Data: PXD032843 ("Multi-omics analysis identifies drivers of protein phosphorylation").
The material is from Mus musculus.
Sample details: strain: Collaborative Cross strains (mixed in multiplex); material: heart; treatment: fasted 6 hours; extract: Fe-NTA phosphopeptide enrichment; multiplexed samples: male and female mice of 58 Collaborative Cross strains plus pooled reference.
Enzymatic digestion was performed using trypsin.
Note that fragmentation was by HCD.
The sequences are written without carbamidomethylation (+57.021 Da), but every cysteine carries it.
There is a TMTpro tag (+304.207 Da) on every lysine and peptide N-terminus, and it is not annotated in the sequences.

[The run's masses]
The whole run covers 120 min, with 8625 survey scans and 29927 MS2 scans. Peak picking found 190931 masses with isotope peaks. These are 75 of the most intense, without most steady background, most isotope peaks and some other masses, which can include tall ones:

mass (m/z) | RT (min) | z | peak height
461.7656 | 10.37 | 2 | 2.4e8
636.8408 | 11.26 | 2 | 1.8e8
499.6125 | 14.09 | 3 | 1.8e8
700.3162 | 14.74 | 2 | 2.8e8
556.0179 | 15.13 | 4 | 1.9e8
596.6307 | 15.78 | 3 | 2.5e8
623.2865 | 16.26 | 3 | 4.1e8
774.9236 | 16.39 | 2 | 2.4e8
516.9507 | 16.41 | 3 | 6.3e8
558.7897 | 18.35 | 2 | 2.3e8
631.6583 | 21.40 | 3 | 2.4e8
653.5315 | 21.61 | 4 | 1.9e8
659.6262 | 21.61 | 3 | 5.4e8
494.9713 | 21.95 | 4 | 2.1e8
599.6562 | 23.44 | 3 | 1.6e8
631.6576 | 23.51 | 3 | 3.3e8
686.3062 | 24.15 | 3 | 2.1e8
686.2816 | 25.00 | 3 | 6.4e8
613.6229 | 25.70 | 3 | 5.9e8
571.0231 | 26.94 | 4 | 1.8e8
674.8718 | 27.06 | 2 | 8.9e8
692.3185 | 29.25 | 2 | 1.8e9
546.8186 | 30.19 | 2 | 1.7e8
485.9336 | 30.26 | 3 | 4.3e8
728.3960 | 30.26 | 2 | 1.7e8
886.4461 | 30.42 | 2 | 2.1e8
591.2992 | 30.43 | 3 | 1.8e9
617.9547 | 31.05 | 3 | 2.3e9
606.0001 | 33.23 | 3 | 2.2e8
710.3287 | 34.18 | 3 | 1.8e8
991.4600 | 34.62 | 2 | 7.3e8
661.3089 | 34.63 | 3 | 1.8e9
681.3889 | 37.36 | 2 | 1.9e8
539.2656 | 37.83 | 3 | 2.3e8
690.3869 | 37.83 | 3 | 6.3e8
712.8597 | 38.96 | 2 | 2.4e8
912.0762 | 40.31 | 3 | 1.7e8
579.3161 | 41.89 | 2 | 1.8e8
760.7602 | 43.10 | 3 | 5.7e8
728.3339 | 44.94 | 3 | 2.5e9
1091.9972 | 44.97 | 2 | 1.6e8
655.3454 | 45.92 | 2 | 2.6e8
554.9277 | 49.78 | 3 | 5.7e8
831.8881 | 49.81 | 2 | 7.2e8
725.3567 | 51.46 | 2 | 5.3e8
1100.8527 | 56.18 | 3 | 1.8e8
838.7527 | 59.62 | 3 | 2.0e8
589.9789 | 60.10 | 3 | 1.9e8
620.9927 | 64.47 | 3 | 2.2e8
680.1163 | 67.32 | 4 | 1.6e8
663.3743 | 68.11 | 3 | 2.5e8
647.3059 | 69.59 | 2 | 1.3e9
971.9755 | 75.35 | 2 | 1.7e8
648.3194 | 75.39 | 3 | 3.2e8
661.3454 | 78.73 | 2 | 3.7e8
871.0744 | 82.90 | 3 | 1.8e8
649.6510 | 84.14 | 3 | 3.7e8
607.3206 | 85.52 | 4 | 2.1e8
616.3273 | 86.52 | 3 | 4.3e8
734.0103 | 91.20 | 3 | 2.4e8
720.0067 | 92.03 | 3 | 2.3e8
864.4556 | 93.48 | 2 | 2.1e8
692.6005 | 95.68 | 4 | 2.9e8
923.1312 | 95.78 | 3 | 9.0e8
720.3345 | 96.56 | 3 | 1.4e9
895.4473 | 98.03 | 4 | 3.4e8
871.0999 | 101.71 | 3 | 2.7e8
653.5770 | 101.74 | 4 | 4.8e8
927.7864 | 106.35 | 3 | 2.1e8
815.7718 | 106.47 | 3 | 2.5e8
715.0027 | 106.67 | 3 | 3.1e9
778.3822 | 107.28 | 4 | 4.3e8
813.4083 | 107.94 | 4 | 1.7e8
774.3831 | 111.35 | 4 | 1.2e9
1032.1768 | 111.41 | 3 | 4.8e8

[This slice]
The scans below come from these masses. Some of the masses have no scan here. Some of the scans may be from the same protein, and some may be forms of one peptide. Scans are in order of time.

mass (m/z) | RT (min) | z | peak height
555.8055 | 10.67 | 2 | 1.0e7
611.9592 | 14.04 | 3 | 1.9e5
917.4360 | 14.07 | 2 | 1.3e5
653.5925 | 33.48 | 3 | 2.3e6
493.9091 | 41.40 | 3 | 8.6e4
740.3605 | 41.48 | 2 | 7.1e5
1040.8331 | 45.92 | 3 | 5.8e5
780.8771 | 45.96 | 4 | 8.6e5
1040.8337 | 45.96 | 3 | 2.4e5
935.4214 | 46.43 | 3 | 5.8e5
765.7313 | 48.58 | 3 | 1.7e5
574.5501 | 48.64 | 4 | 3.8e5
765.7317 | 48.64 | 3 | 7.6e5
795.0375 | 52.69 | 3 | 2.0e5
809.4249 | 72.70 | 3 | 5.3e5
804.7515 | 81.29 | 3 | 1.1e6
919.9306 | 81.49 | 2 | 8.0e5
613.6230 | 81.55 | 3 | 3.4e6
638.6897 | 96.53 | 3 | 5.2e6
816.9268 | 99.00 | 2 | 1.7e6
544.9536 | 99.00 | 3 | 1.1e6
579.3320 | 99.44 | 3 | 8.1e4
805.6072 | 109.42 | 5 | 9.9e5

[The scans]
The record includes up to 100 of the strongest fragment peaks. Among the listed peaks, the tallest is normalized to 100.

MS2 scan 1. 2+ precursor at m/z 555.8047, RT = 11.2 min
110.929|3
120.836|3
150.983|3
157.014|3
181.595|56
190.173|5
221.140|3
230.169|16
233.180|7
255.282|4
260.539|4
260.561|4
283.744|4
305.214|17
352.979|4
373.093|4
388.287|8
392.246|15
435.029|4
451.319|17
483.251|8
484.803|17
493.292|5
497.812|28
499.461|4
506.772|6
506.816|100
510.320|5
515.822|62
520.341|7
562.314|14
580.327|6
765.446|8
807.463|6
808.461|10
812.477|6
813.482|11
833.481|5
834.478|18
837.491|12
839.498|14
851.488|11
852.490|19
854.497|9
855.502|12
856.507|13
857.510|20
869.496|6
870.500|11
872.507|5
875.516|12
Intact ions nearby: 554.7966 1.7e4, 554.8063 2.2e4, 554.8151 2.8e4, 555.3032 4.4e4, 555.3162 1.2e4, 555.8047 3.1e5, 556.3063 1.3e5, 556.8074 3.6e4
Putative IDs: not identified

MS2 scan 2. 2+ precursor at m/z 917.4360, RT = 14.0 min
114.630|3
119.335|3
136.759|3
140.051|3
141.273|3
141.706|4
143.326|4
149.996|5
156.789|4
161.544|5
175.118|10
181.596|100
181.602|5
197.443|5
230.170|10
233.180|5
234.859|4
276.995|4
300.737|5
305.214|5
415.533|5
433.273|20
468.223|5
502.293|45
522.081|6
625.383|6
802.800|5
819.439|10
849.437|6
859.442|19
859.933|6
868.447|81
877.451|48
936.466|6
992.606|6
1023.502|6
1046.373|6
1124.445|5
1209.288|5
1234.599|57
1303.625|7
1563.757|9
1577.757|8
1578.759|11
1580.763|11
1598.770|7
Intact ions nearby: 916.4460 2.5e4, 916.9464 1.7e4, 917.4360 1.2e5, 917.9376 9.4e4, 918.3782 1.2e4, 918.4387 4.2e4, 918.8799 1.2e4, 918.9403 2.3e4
Putative IDs:
#1 QS(+79.97)PNSSSAATSVASR (probable)
Protein: Probable E3 ubiquitin-protein ligase IRF2BPL (Irf2bpl, Q8K3X4)
Ion assignments: y1 at 175.118 | y9 at 849.437 | y10 at 936.466 | y11 at 1023.502 | y13 at 1234.599 | b1 at 433.273 | y14-H3PO4 at 1303.625 | b2-H3PO4 at 502.293 | parent-H3PO4++ at 868.447 | whole tag at 305.214

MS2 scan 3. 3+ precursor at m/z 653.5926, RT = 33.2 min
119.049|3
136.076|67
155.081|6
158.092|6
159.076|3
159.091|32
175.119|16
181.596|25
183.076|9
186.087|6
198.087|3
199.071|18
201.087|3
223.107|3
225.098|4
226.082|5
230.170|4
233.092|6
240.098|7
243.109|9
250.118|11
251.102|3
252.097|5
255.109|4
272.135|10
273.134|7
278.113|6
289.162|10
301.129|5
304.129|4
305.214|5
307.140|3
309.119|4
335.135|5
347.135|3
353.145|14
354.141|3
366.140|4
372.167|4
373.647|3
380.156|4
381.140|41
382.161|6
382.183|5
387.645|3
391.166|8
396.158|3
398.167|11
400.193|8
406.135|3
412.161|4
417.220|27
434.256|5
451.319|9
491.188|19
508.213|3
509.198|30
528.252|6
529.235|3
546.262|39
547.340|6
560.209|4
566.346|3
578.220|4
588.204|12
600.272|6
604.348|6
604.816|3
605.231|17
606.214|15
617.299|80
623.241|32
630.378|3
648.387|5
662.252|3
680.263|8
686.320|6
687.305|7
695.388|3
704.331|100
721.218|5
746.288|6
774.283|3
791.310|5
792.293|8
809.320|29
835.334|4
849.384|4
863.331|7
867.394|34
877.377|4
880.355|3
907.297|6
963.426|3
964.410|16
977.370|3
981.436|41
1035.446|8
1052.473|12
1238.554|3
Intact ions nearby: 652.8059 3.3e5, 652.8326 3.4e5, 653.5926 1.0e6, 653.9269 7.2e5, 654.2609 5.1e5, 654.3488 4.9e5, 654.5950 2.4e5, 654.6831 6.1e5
Putative IDs: not identified

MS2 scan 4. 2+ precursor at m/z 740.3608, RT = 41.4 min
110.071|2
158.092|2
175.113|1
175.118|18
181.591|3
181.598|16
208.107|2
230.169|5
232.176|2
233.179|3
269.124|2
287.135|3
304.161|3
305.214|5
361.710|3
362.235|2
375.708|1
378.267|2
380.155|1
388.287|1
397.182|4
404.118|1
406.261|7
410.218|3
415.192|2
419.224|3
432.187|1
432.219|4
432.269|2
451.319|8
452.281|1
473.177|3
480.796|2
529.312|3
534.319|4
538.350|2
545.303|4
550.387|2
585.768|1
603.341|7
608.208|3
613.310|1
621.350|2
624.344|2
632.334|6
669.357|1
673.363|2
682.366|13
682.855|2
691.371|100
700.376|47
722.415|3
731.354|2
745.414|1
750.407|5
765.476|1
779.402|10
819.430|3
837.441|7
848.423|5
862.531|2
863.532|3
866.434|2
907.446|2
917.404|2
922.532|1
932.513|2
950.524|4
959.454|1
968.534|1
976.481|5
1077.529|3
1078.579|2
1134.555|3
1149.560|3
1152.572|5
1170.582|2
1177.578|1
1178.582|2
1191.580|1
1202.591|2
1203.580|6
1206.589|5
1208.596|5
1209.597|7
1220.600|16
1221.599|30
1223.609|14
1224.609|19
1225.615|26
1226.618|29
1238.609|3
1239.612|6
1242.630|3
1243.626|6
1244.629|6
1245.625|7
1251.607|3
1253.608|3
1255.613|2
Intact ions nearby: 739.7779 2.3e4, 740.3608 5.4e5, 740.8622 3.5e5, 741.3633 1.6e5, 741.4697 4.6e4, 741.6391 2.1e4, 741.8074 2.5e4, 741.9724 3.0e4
Putative IDs:
#1 TQS(+79.97)FSLQER (secure)
Protein: Nitric oxide synthase 3 (Nos3, P70313)
Ion assignments: y1 at 175.118 | y2 at 304.161 | y3 at 432.219 | y4 at 545.303 | y5 at 632.334 | y6 at 779.402 | b1 at 406.261 | b2 at 534.319 | y1-NH3 at 158.092 | y2-NH3 at 287.135 | y3-NH3 at 415.192 | y7-H3PO4 at 848.423 | y8-H3PO4 at 976.481 | b3-H3PO4 at 603.341 | b4-H3PO4 at 750.407 | b5-H3PO4 at 837.441 | b5-H2O at 917.404 | b6-H3PO4 at 950.524 | b7-H3PO4 at 1078.579 | a1 at 378.267 | parent-H3PO4++ at 691.371 | parent-H2O++ at 731.354 | whole tag at 305.214

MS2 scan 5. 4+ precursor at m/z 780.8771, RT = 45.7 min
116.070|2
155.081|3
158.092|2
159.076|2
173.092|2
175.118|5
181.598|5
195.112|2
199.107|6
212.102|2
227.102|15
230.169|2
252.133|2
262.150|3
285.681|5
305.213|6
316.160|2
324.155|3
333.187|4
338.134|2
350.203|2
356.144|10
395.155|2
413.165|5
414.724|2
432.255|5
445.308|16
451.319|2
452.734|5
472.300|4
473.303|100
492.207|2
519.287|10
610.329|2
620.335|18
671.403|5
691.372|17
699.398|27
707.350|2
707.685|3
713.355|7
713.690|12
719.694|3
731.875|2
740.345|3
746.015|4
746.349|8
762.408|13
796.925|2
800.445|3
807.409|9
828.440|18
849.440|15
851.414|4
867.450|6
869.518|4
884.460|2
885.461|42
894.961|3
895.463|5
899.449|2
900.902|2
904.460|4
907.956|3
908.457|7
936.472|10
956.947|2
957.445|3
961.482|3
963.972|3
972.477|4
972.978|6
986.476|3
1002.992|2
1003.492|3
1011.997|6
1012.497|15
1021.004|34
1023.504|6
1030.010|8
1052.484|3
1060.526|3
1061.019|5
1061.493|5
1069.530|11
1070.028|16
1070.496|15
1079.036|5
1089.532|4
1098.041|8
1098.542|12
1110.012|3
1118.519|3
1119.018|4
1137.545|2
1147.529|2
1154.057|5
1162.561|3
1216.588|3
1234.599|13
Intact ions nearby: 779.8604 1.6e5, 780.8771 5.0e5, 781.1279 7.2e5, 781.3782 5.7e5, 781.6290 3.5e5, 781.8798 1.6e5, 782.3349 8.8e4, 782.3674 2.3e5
Compared with scan 2, this peptide measures about 1286.62 Da heavier. The peaks in common include scan 2's y1, y9, y10, y11 and y13.
Putative IDs:
#1 PAPEEGPPELNRQS(+79.97)PNSSSAATSVASR (secure)
Protein: Probable E3 ubiquitin-protein ligase IRF2BPL (Irf2bpl, Q8K3X4)
Ion assignments: y1 at 175.118 | y2 at 262.150 | y3 at 333.187 | y4 at 432.255 | y5 at 519.287 | y6 at 620.335 | y7 at 691.372 | y8 at 762.408 | y9 at 849.440 | y10 at 936.472 | y11 at 1023.504 | y12 at 1137.545 | y13 at 1234.599 | y18++ at 956.947 | y21++ at 1118.519 | y21+++ at 746.015 | b2 at 473.303 | b4 at 699.398 | b5 at 828.440 | b6 at 885.461 | y1-NH3 at 158.092 | y3-NH3 at 316.160 | y13-H2O at 1216.588 | y17-H3PO4++ at 851.414 | y18-H3PO4++ at 907.956 | y19-H3PO4++ at 972.477 | y20-H3PO4++ at 1021.004 | y21-H3PO4++ at 1069.530 | y21-NH3++ at 1110.012 | y22-H3PO4++ at 1098.041 | y23-H3PO4++ at 1162.561 | b6-H2O at 867.450 | b14-H3PO4++ at 894.961 | a2 at 445.308 | a4 at 671.403 | a5 at 800.445 | int(GP) at 155.081 | int(SA) at 159.076 | int(AT) at 173.092 | int(PP) at 195.112 | int(PE-CO) at 199.107 | int(PN) at 212.102 | int(PE) at 227.102 | int(GPP) at 252.133 | int(PPE) at 324.155 | int(PEE-H2O) at 338.134 | int(PEE) at 356.144 | int(PEEG) at 413.165 | int(PELNR) at 610.329 | whole tag at 305.213 | y21+++ iso1 at 746.349 | b14-H3PO4++ iso1 at 895.463 | y18-H3PO4++ iso1 at 908.457 | y18++ iso1 at 957.445 | y19-H3PO4++ iso1 at 972.978 | y21-H3PO4++ iso1 at 1070.028 | y22-H3PO4++ iso1 at 1098.542 | y21++ iso1 at 1119.018

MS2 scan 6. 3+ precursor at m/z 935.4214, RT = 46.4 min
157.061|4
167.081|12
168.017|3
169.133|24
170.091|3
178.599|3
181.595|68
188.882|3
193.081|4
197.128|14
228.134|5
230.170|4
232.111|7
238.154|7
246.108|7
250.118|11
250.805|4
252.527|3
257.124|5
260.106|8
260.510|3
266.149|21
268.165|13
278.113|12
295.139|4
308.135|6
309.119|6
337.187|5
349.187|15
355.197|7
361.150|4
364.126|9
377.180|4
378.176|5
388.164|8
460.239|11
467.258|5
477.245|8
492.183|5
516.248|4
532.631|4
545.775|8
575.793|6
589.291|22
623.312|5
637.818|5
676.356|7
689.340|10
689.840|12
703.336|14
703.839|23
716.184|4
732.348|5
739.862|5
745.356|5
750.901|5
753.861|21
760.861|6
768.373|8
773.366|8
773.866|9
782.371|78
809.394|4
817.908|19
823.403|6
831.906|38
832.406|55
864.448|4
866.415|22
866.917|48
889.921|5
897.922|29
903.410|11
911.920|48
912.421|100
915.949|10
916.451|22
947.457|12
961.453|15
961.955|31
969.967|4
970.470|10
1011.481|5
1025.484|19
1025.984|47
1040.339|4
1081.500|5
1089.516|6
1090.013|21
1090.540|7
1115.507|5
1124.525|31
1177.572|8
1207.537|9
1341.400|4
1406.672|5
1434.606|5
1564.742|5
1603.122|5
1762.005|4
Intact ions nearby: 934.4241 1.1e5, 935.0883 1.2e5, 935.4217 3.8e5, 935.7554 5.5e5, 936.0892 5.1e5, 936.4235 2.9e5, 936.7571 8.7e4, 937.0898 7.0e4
Putative IDs:
#1 QGADREESPMTGVCVQQS(+79.97)PVASS (secure)
Protein: Dual specificity tyrosine-phosphorylation-regulated kinase 1A (Dyrk1a, Q61214)
Ion assignments: y2 at 193.081 | y5 at 460.239 | b4 at 676.356 | b7 at 1090.540 | b7++ at 545.775 | b8 at 1177.572 | b8++ at 589.291 | b9++ at 637.818 | b10++ at 703.336 | b11++ at 753.861 | b12++ at 782.371 | b13++ at 831.906 | b14++ at 911.920 | b15++ at 961.453 | b16++ at 1025.484 | b17++ at 1089.516 | y3-H2O at 246.108 | b12-H2O++ at 773.366 | b14-NH3++ at 903.410 | int(PVA) at 268.165 | int(PVAS) at 355.197 | int(S(+79.97)PV) at 364.126 | int(CVQ) at 388.164 | int(QS(+79.97)PV) at 492.183 | b10++ iso1 at 703.839 | b12-H2O++ iso1 at 773.866 | b13++ iso1 at 832.406 | b14++ iso1 at 912.421 | b15++ iso1 at 961.955

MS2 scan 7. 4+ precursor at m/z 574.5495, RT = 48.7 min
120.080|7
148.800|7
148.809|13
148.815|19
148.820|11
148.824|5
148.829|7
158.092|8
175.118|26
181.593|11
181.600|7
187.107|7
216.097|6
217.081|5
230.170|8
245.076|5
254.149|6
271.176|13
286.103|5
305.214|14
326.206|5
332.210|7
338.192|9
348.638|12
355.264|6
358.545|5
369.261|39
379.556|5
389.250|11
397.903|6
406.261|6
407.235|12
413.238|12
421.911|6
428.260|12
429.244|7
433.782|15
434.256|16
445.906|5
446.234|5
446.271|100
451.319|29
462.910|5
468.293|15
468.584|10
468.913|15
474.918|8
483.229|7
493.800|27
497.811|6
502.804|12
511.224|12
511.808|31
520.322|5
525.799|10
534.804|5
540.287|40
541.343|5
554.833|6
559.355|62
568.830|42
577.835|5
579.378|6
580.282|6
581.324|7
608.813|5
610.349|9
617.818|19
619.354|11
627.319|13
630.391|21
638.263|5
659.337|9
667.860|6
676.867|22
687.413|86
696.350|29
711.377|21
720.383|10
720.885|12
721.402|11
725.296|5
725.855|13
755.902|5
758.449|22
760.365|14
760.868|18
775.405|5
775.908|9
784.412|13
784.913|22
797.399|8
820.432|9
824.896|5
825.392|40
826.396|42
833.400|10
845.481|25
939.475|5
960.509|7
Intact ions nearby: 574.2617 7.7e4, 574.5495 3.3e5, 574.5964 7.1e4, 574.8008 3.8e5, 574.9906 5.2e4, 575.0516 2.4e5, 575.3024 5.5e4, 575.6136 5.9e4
Putative IDs:
#1 KES(+79.97)SNTDSAGALGTLR (probable)
#2 KESS(+79.97)NTDSAGALGTLR (outside chance)
Localization is not certain.
Protein: Nitric oxide synthase 3 (Nos3, P70313)
Ion assignments (top candidate): y1 at 175.118 | y3 at 389.250 | y4 at 446.271 | y5 at 559.355 | y6 at 630.391 | y7 at 687.413 | y8 at 758.449 | y9 at 845.481 | y10 at 960.509 | b1++ at 369.261 | b2++ at 433.782 | b5++ at 617.818 | b7++ at 725.855 | b10++ at 833.400 | y1-NH3 at 158.092 | y2-NH3 at 271.176 | y4-H2O at 428.260 | y4-NH3 at 429.244 | y5-H2O at 541.343 | b3-H3PO4++ at 468.293 | b4-H3PO4++ at 511.808 | b5-H3PO4++ at 568.830 | b5-H2O++ at 608.813 | b6-H3PO4++ at 619.354 | b6-H2O++ at 659.337 | b7-H3PO4++ at 676.867 | b8-H3PO4++ at 720.383 | b8-H2O++ at 760.365 | b9-H3PO4++ at 755.902 | b10-H3PO4++ at 784.412 | int(NT) at 216.097 | int(TD) at 217.081 | whole tag at 305.214 | b8-H3PO4++ iso1 at 720.885 | b8-H2O++ iso1 at 760.868 | b10-H3PO4++ iso1 at 784.913

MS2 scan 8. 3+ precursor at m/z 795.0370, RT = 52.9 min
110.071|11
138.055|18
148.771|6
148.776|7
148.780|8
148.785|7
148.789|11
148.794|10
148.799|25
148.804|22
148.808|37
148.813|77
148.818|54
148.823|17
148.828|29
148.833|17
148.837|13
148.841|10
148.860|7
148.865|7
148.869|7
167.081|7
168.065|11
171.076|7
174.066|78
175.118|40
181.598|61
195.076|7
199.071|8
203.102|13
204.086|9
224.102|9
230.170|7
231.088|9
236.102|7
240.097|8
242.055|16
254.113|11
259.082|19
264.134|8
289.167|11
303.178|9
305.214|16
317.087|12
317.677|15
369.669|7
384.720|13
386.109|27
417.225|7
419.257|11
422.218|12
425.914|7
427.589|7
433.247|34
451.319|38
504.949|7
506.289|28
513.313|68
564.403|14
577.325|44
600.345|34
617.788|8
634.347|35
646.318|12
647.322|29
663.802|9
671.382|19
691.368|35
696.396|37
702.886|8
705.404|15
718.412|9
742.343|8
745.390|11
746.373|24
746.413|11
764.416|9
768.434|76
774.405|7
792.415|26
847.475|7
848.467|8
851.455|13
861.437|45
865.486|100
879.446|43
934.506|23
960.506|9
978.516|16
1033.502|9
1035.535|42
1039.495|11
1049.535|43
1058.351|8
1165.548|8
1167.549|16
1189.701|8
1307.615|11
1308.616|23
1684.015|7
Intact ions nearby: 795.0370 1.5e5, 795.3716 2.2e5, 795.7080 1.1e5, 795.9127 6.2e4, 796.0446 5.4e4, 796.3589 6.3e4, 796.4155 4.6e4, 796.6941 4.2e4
Putative IDs: no peptide assigned

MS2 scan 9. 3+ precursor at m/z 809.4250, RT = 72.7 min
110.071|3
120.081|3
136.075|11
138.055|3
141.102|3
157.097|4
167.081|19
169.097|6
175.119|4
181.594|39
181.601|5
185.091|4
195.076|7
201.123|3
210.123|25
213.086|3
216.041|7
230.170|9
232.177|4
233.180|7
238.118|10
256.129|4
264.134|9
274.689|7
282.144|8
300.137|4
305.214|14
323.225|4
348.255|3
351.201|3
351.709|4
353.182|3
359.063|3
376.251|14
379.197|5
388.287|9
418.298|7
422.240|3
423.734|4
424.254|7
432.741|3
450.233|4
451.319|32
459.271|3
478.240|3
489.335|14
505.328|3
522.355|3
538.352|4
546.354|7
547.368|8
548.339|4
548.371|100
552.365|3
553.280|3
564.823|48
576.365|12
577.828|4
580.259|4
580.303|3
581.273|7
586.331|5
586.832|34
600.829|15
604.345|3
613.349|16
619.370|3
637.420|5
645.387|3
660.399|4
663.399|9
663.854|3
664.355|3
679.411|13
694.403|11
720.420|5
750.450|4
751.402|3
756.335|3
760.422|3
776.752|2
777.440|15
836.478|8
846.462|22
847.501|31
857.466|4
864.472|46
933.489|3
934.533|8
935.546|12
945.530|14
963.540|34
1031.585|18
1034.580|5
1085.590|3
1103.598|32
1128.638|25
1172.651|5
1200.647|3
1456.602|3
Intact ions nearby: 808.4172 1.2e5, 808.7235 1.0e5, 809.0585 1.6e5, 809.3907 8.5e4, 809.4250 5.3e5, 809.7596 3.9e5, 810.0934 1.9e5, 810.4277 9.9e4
Putative IDs:
#1 ALSSGGSVAS(+79.97)PPPSPAMPK (secure)
Protein: GRB10-interacting GYF protein 1 (Gigyf1, Q99MR1)
Ion assignments: y1 at 451.319 | y2 at 548.371 | y2++ at 274.689 | y3 at 679.411 | y4 at 750.450 | y5 at 847.501 | y5++ at 424.254 | y6 at 934.533 | y7 at 1031.585 | y8 at 1128.638 | y8++ at 564.823 | y9++ at 613.349 | b1 at 376.251 | b2 at 489.335 | b3 at 576.365 | b4 at 663.399 | b5 at 720.420 | b6 at 777.440 | b7 at 864.472 | b8 at 963.540 | b9 at 1034.580 | y9-H2O++ at 604.345 | b4-H2O at 645.387 | b7-H2O at 846.462 | b8-H2O at 945.530 | b10-H3PO4 at 1103.598 | b11-H3PO4 at 1200.647 | a1 at 348.255 | a7 at 836.478 | a8 at 935.546 | int(PA-CO) at 141.102 | int(PS-CO) at 157.097 | int(PS-H2O) at 167.081 | int(PA) at 169.097 | int(PS) at 185.091 | int(LS) at 201.123 | int(SPA-H2O) at 238.118 | int(SPA) at 256.129 | int(PPS-H2O) at 264.134 | int(PPS) at 282.144 | int(PAM) at 300.137 | int(PSPA) at 353.182 | int(PPPS) at 379.197 | int(PPSPA) at 450.233 | int(PPSPAM) at 581.273 | whole tag at 305.214

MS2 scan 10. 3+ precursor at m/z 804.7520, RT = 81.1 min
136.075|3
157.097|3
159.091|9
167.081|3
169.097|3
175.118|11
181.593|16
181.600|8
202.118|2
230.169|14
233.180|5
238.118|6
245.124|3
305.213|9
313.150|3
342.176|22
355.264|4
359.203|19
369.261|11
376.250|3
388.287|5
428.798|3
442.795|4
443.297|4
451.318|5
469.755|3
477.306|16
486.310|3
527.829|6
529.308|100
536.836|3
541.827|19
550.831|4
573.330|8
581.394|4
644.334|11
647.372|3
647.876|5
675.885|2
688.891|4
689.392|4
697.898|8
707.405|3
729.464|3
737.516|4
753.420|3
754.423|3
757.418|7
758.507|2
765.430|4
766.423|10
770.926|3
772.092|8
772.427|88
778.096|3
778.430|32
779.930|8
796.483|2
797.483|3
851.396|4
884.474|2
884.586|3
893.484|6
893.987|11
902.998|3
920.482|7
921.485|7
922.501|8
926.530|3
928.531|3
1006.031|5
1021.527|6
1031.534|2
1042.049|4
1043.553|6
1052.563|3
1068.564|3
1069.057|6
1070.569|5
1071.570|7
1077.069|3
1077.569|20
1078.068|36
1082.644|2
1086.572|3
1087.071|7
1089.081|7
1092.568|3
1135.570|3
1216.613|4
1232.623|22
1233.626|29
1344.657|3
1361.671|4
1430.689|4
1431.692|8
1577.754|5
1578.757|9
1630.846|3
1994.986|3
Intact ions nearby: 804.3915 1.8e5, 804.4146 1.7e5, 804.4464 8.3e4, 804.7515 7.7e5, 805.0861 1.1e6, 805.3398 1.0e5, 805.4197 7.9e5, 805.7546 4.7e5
Putative IDs:
#1 KFS(+79.97)EPNTYIDGLPSR (secure)
Protein: Actin filament-associated protein 1-like 2 (Afap1l2, Q5DTU0)
Ion assignments: y1 at 175.118 | y3 at 359.203 | y5 at 529.308 | y6 at 644.334 | y7 at 757.418 | y8 at 920.482 | y9 at 1021.527 | y10 at 1135.570 | y11 at 1232.623 | y12 at 1361.671 | b1 at 737.516 | b1++ at 369.261 | b2 at 884.586 | b2++ at 442.795 | y2-NH3 at 245.124 | y3-NH3 at 342.176 | y13-H3PO4 at 1430.689 | y14-H3PO4 at 1577.754 | b3-H3PO4++ at 477.306 | b4-H3PO4 at 1082.644 | b4-H3PO4++ at 541.827 | b6-H3PO4++ at 647.372 | b7-H3PO4++ at 697.898 | b10-H3PO4++ at 893.484 | parent-H3PO4+++ at 772.092 | int(PNT) at 313.150 | imm Y at 136.075 | whole tag at 305.213 | b10-H3PO4++ iso1 at 893.987 | y8 iso1 at 921.485 | y11 iso1 at 1233.626 | y14-H3PO4 iso1 at 1578.757

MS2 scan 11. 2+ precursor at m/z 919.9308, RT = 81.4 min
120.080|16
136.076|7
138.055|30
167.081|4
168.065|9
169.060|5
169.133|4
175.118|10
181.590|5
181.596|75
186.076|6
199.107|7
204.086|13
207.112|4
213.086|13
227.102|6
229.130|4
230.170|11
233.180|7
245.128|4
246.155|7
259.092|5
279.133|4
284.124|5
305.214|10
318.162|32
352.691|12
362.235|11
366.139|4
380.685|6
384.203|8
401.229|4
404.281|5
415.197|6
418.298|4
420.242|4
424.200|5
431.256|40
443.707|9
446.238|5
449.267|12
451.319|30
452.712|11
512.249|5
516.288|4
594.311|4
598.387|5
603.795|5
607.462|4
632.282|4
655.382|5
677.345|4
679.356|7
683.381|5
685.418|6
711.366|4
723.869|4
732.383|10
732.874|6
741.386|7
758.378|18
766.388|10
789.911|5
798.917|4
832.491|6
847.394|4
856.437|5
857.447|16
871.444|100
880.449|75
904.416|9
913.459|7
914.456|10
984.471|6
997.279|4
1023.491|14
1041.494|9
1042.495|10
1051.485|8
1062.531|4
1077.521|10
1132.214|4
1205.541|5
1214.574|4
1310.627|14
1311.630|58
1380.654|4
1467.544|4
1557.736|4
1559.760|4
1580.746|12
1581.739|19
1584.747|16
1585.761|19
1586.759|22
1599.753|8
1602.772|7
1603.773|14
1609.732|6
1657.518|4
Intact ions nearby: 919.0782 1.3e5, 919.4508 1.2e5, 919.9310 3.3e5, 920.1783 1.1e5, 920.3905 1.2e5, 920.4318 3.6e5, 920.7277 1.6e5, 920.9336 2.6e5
Putative IDs:
#1 GS(+79.97)PHYFSPFRPY (probable)
#2 GSPHY(+79.97)FSPFRPY (outside chance)
Localization is not certain.
Protein: Serine/arginine-rich splicing factor 9 (Srsf9, Q9D0B0)
Ion assignments (top candidate): y2 at 279.133 | y5 at 679.356 | y6 at 766.388 | y7 at 913.459 | y10 at 1310.627 | b1 at 362.235 | b2-H3PO4 at 431.256 | b7-H3PO4 at 1062.531 | imm F at 120.080 | imm Y at 136.076 | whole tag at 305.214

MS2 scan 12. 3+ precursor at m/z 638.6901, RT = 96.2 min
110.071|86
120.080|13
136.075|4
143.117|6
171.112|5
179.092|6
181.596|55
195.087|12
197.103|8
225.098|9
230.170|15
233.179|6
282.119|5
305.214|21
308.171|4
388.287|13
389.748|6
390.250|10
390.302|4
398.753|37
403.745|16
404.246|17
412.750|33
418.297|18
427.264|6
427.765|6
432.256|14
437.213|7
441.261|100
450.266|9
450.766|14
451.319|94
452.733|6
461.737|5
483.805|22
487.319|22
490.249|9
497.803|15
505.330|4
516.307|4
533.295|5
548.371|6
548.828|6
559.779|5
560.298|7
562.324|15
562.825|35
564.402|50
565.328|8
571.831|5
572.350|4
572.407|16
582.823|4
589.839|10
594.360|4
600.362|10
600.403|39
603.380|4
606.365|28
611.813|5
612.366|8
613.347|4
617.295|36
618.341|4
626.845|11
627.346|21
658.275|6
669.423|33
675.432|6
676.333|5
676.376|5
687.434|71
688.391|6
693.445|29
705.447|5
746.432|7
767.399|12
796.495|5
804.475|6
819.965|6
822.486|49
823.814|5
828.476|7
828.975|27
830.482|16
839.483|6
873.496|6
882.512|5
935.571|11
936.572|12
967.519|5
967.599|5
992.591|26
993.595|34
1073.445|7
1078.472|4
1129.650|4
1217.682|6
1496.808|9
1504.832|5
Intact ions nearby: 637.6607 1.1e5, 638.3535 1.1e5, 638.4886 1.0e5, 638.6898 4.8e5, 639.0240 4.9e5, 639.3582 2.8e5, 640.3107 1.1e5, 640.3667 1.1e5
Putative IDs:
#1 LS(+79.97)ISHGLEELK (probable)
#2 LSIS(+79.97)HGLEELK (outside chance)
Localization is not certain.
Protein: Alpha-protein kinase 2 (Alpk2, Q91ZB0)
Ion assignments (top candidate): y1 at 451.319 | y2 at 564.402 | y3 at 693.445 | y4 at 822.486 | y5 at 935.571 | y6 at 992.591 | y7 at 1129.650 | y7++ at 565.328 | b1 at 418.297 | b5++ at 461.737 | b6++ at 490.249 | y3-H2O at 675.432 | y4-H2O at 804.475 | b2-H3PO4 at 487.319 | b3-H3PO4 at 600.403 | b4-H3PO4 at 687.434 | b4-H2O at 767.399 | b5-H3PO4++ at 412.750 | b5-H2O++ at 452.733 | b6-H3PO4++ at 441.261 | b7-H3PO4++ at 497.803 | b8-H3PO4++ at 562.324 | b9-H3PO4++ at 626.845 | a1 at 390.302 | int(GL-CO) at 143.117 | int(GL) at 171.112 | int(HG) at 195.087 | int(SH-CO) at 197.103 | int(SH) at 225.098 | int(SHG) at 282.119 | int(HGL) at 308.171 | int(HGLE) at 437.213 | imm H at 110.071 | whole tag at 305.214 | y5 iso1 at 936.572

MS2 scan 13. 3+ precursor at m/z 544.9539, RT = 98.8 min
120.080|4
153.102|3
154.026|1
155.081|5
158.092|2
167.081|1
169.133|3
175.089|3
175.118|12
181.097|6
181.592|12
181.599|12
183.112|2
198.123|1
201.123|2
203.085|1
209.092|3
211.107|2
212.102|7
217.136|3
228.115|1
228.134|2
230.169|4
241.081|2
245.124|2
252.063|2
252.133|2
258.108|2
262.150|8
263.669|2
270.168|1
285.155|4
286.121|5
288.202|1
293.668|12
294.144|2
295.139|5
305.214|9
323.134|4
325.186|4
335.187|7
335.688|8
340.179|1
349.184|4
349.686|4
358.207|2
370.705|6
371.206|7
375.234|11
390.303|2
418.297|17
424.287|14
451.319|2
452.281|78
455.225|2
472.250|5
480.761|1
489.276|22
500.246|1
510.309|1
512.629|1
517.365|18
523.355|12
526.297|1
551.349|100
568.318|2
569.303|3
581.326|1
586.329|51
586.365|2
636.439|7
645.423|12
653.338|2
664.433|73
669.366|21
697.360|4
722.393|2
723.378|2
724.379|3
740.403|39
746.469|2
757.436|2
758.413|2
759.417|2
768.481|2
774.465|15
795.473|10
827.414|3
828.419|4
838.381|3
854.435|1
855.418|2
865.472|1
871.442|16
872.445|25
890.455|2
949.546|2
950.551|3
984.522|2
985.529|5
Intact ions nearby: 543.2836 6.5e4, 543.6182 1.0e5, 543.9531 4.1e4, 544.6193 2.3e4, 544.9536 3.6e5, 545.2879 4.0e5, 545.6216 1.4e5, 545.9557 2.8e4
Putative IDs:
#1 FVLMAT(+79.97)PNLSR (secure)
Protein: Arf-GAP with GTPase, ANK repeat and PH domain-containing protein 1 (Agap1, Q8BXK8)
Ion assignments: y1 at 175.118 | y2 at 262.150 | y3 at 375.234 | y4 at 489.276 | y5 at 586.329 | y5++ at 293.668 | y7 at 838.381 | b1 at 452.281 | b2 at 551.349 | b3 at 664.433 | b4 at 795.473 | y1-NH3 at 158.092 | y2-NH3 at 245.124 | y3-NH3 at 358.207 | y4-NH3 at 472.250 | y5-H2O at 568.318 | y5-NH3 at 569.303 | y5-NH3++ at 285.155 | y6-H3PO4 at 669.366 | y6-H3PO4++ at 335.187 | y7-H3PO4 at 740.403 | y7-H3PO4++ at 370.705 | y8-H3PO4 at 871.442 | y9-H3PO4 at 984.522 | b6-H3PO4 at 949.546 | a1 at 424.287 | a2 at 523.355 | a3 at 636.439 | int(MA-CO) at 175.089 | int(LS-H2O) at 183.112 | int(LS) at 201.123 | int(MA) at 203.085 | int(PN) at 212.102 | int(NL) at 228.134 | int(PNL) at 325.186 | imm F at 120.080 | whole tag at 305.214

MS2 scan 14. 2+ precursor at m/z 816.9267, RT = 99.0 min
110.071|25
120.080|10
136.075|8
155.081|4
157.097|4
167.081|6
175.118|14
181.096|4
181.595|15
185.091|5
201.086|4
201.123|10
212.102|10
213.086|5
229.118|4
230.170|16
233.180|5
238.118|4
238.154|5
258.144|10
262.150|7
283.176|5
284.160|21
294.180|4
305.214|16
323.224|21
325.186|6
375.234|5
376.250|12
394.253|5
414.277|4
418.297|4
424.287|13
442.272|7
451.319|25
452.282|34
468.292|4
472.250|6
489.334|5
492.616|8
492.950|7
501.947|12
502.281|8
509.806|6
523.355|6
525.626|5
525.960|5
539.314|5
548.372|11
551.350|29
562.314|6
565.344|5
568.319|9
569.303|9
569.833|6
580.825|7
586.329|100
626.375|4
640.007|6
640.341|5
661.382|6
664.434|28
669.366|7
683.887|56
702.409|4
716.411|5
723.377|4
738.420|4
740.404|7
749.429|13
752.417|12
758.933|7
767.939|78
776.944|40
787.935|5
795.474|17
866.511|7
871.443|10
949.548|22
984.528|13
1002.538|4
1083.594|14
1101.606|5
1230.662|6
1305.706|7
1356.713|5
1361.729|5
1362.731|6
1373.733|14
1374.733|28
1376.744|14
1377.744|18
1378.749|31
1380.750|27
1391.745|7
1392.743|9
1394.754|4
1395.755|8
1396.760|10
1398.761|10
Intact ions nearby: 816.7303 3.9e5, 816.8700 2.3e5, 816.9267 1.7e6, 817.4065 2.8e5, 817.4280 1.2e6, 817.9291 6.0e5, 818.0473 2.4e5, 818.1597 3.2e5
The same neutral mass as scan 13, in a different charge state and at about the same time. Shared peaks include scan 13's b1, b2, b3, b4, y1, y2, y3 and y5.
Putative IDs:
#1 FVLMAT(+79.97)PNLSR (secure)
Protein: Arf-GAP with GTPase, ANK repeat and PH domain-containing protein 1 (Agap1, Q8BXK8)
Ion assignments: y1 at 175.118 | y2 at 262.150 | y3 at 375.234 | y5 at 586.329 | b1 at 452.282 | b2 at 551.350 | b3 at 664.434 | b4 at 795.474 | b5 at 866.511 | y4-NH3 at 472.250 | y5-H2O at 568.319 | y5-NH3 at 569.303 | y6-H3PO4 at 669.366 | y7-H3PO4 at 740.404 | y8-H3PO4 at 871.443 | y9-H3PO4 at 984.528 | y10-H3PO4 at 1083.594 | b6-H3PO4 at 949.548 | a1 at 424.287 | a2 at 523.355 | parent-H3PO4++ at 767.939 | int(PNL) at 325.186 | imm F at 120.080 | whole tag at 305.214

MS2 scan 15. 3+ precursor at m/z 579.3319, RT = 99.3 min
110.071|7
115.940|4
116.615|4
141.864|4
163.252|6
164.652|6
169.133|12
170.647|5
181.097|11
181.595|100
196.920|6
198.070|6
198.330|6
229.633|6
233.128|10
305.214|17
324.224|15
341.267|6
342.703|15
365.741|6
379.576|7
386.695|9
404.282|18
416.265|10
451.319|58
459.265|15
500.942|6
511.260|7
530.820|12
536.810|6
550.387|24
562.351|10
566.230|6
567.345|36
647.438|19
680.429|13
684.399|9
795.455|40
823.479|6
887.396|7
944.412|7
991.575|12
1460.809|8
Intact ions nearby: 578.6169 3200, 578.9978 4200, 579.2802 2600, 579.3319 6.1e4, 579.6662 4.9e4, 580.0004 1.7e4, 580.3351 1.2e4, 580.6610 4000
Putative IDs:
#1 VYLDLT(+79.97)PVK (secure)
Protein: Actin filament-associated protein 1-like 2 (Afap1l2, Q5DTU0)
Ion assignments: y1 at 451.319 | y2 at 550.387 | y3 at 647.438 | y3++ at 324.224 | b1 at 404.282 | b2 at 567.345 | b3 at 680.429 | b4 at 795.455 | y4-H3PO4++ at 365.741 | b6-H3PO4 at 991.575 | whole tag at 305.214

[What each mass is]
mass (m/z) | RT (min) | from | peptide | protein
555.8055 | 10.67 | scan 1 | not assigned | -
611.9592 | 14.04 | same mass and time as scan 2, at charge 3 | QS(+79.97)PNSSSAATSVASR | Irf2bpl
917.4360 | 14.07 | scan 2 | QS(+79.97)PNSSSAATSVASR | Irf2bpl
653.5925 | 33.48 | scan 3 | not assigned | -
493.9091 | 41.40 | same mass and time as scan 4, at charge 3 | TQS(+79.97)FSLQER | Nos3
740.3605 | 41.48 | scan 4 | TQS(+79.97)FSLQER | Nos3
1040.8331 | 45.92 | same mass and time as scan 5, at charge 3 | PAPEEGPPELNRQS(+79.97)PNSSSAATSVASR | Irf2bpl
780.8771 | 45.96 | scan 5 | PAPEEGPPELNRQS(+79.97)PNSSSAATSVASR | Irf2bpl
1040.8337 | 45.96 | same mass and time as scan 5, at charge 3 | PAPEEGPPELNRQS(+79.97)PNSSSAATSVASR | Irf2bpl
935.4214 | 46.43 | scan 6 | QGADREESPMTGVCVQQS(+79.97)PVASS | Dyrk1a
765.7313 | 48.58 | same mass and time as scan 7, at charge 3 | KES(+79.97)SNTDSAGALGTLR (site uncertain) | Nos3
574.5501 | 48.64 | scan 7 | KES(+79.97)SNTDSAGALGTLR (site uncertain) | Nos3
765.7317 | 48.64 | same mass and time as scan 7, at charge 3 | KES(+79.97)SNTDSAGALGTLR (site uncertain) | Nos3
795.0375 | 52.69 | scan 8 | not assigned | -
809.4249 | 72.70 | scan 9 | ALSSGGSVAS(+79.97)PPPSPAMPK | Gigyf1
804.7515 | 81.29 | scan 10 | KFS(+79.97)EPNTYIDGLPSR | Afap1l2
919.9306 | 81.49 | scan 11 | GS(+79.97)PHYFSPFRPY (site uncertain) | Srsf9
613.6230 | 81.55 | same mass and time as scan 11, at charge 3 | GS(+79.97)PHYFSPFRPY (site uncertain) | Srsf9
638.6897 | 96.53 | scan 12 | LS(+79.97)ISHGLEELK (site uncertain) | Alpk2
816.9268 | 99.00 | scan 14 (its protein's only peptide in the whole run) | FVLMAT(+79.97)PNLSR | Agap1 (rests on one peptide)
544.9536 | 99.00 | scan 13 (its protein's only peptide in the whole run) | FVLMAT(+79.97)PNLSR | Agap1 (rests on one peptide)
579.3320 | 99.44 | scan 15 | VYLDLT(+79.97)PVK | Afap1l2
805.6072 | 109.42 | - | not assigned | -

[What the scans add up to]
- Scans 2 and 5: 2 peptides of Probable E3 ubiquitin-protein ligase IRF2BPL (Irf2bpl, Q8K3X4). These scans cover residues 182-208 of its 775 residues.
- Scans 4 and 7: 2 peptides of Nitric oxide synthase 3 (Nos3, P70313). These scans cover residues 630-645 and 1174-1182 of its 1202 residues.
- Scans 10 and 15: 2 peptides of Actin filament-associated protein 1-like 2 (Afap1l2, Q5DTU0). These scans cover residues 482-496 and 536-544 of its 825 residues.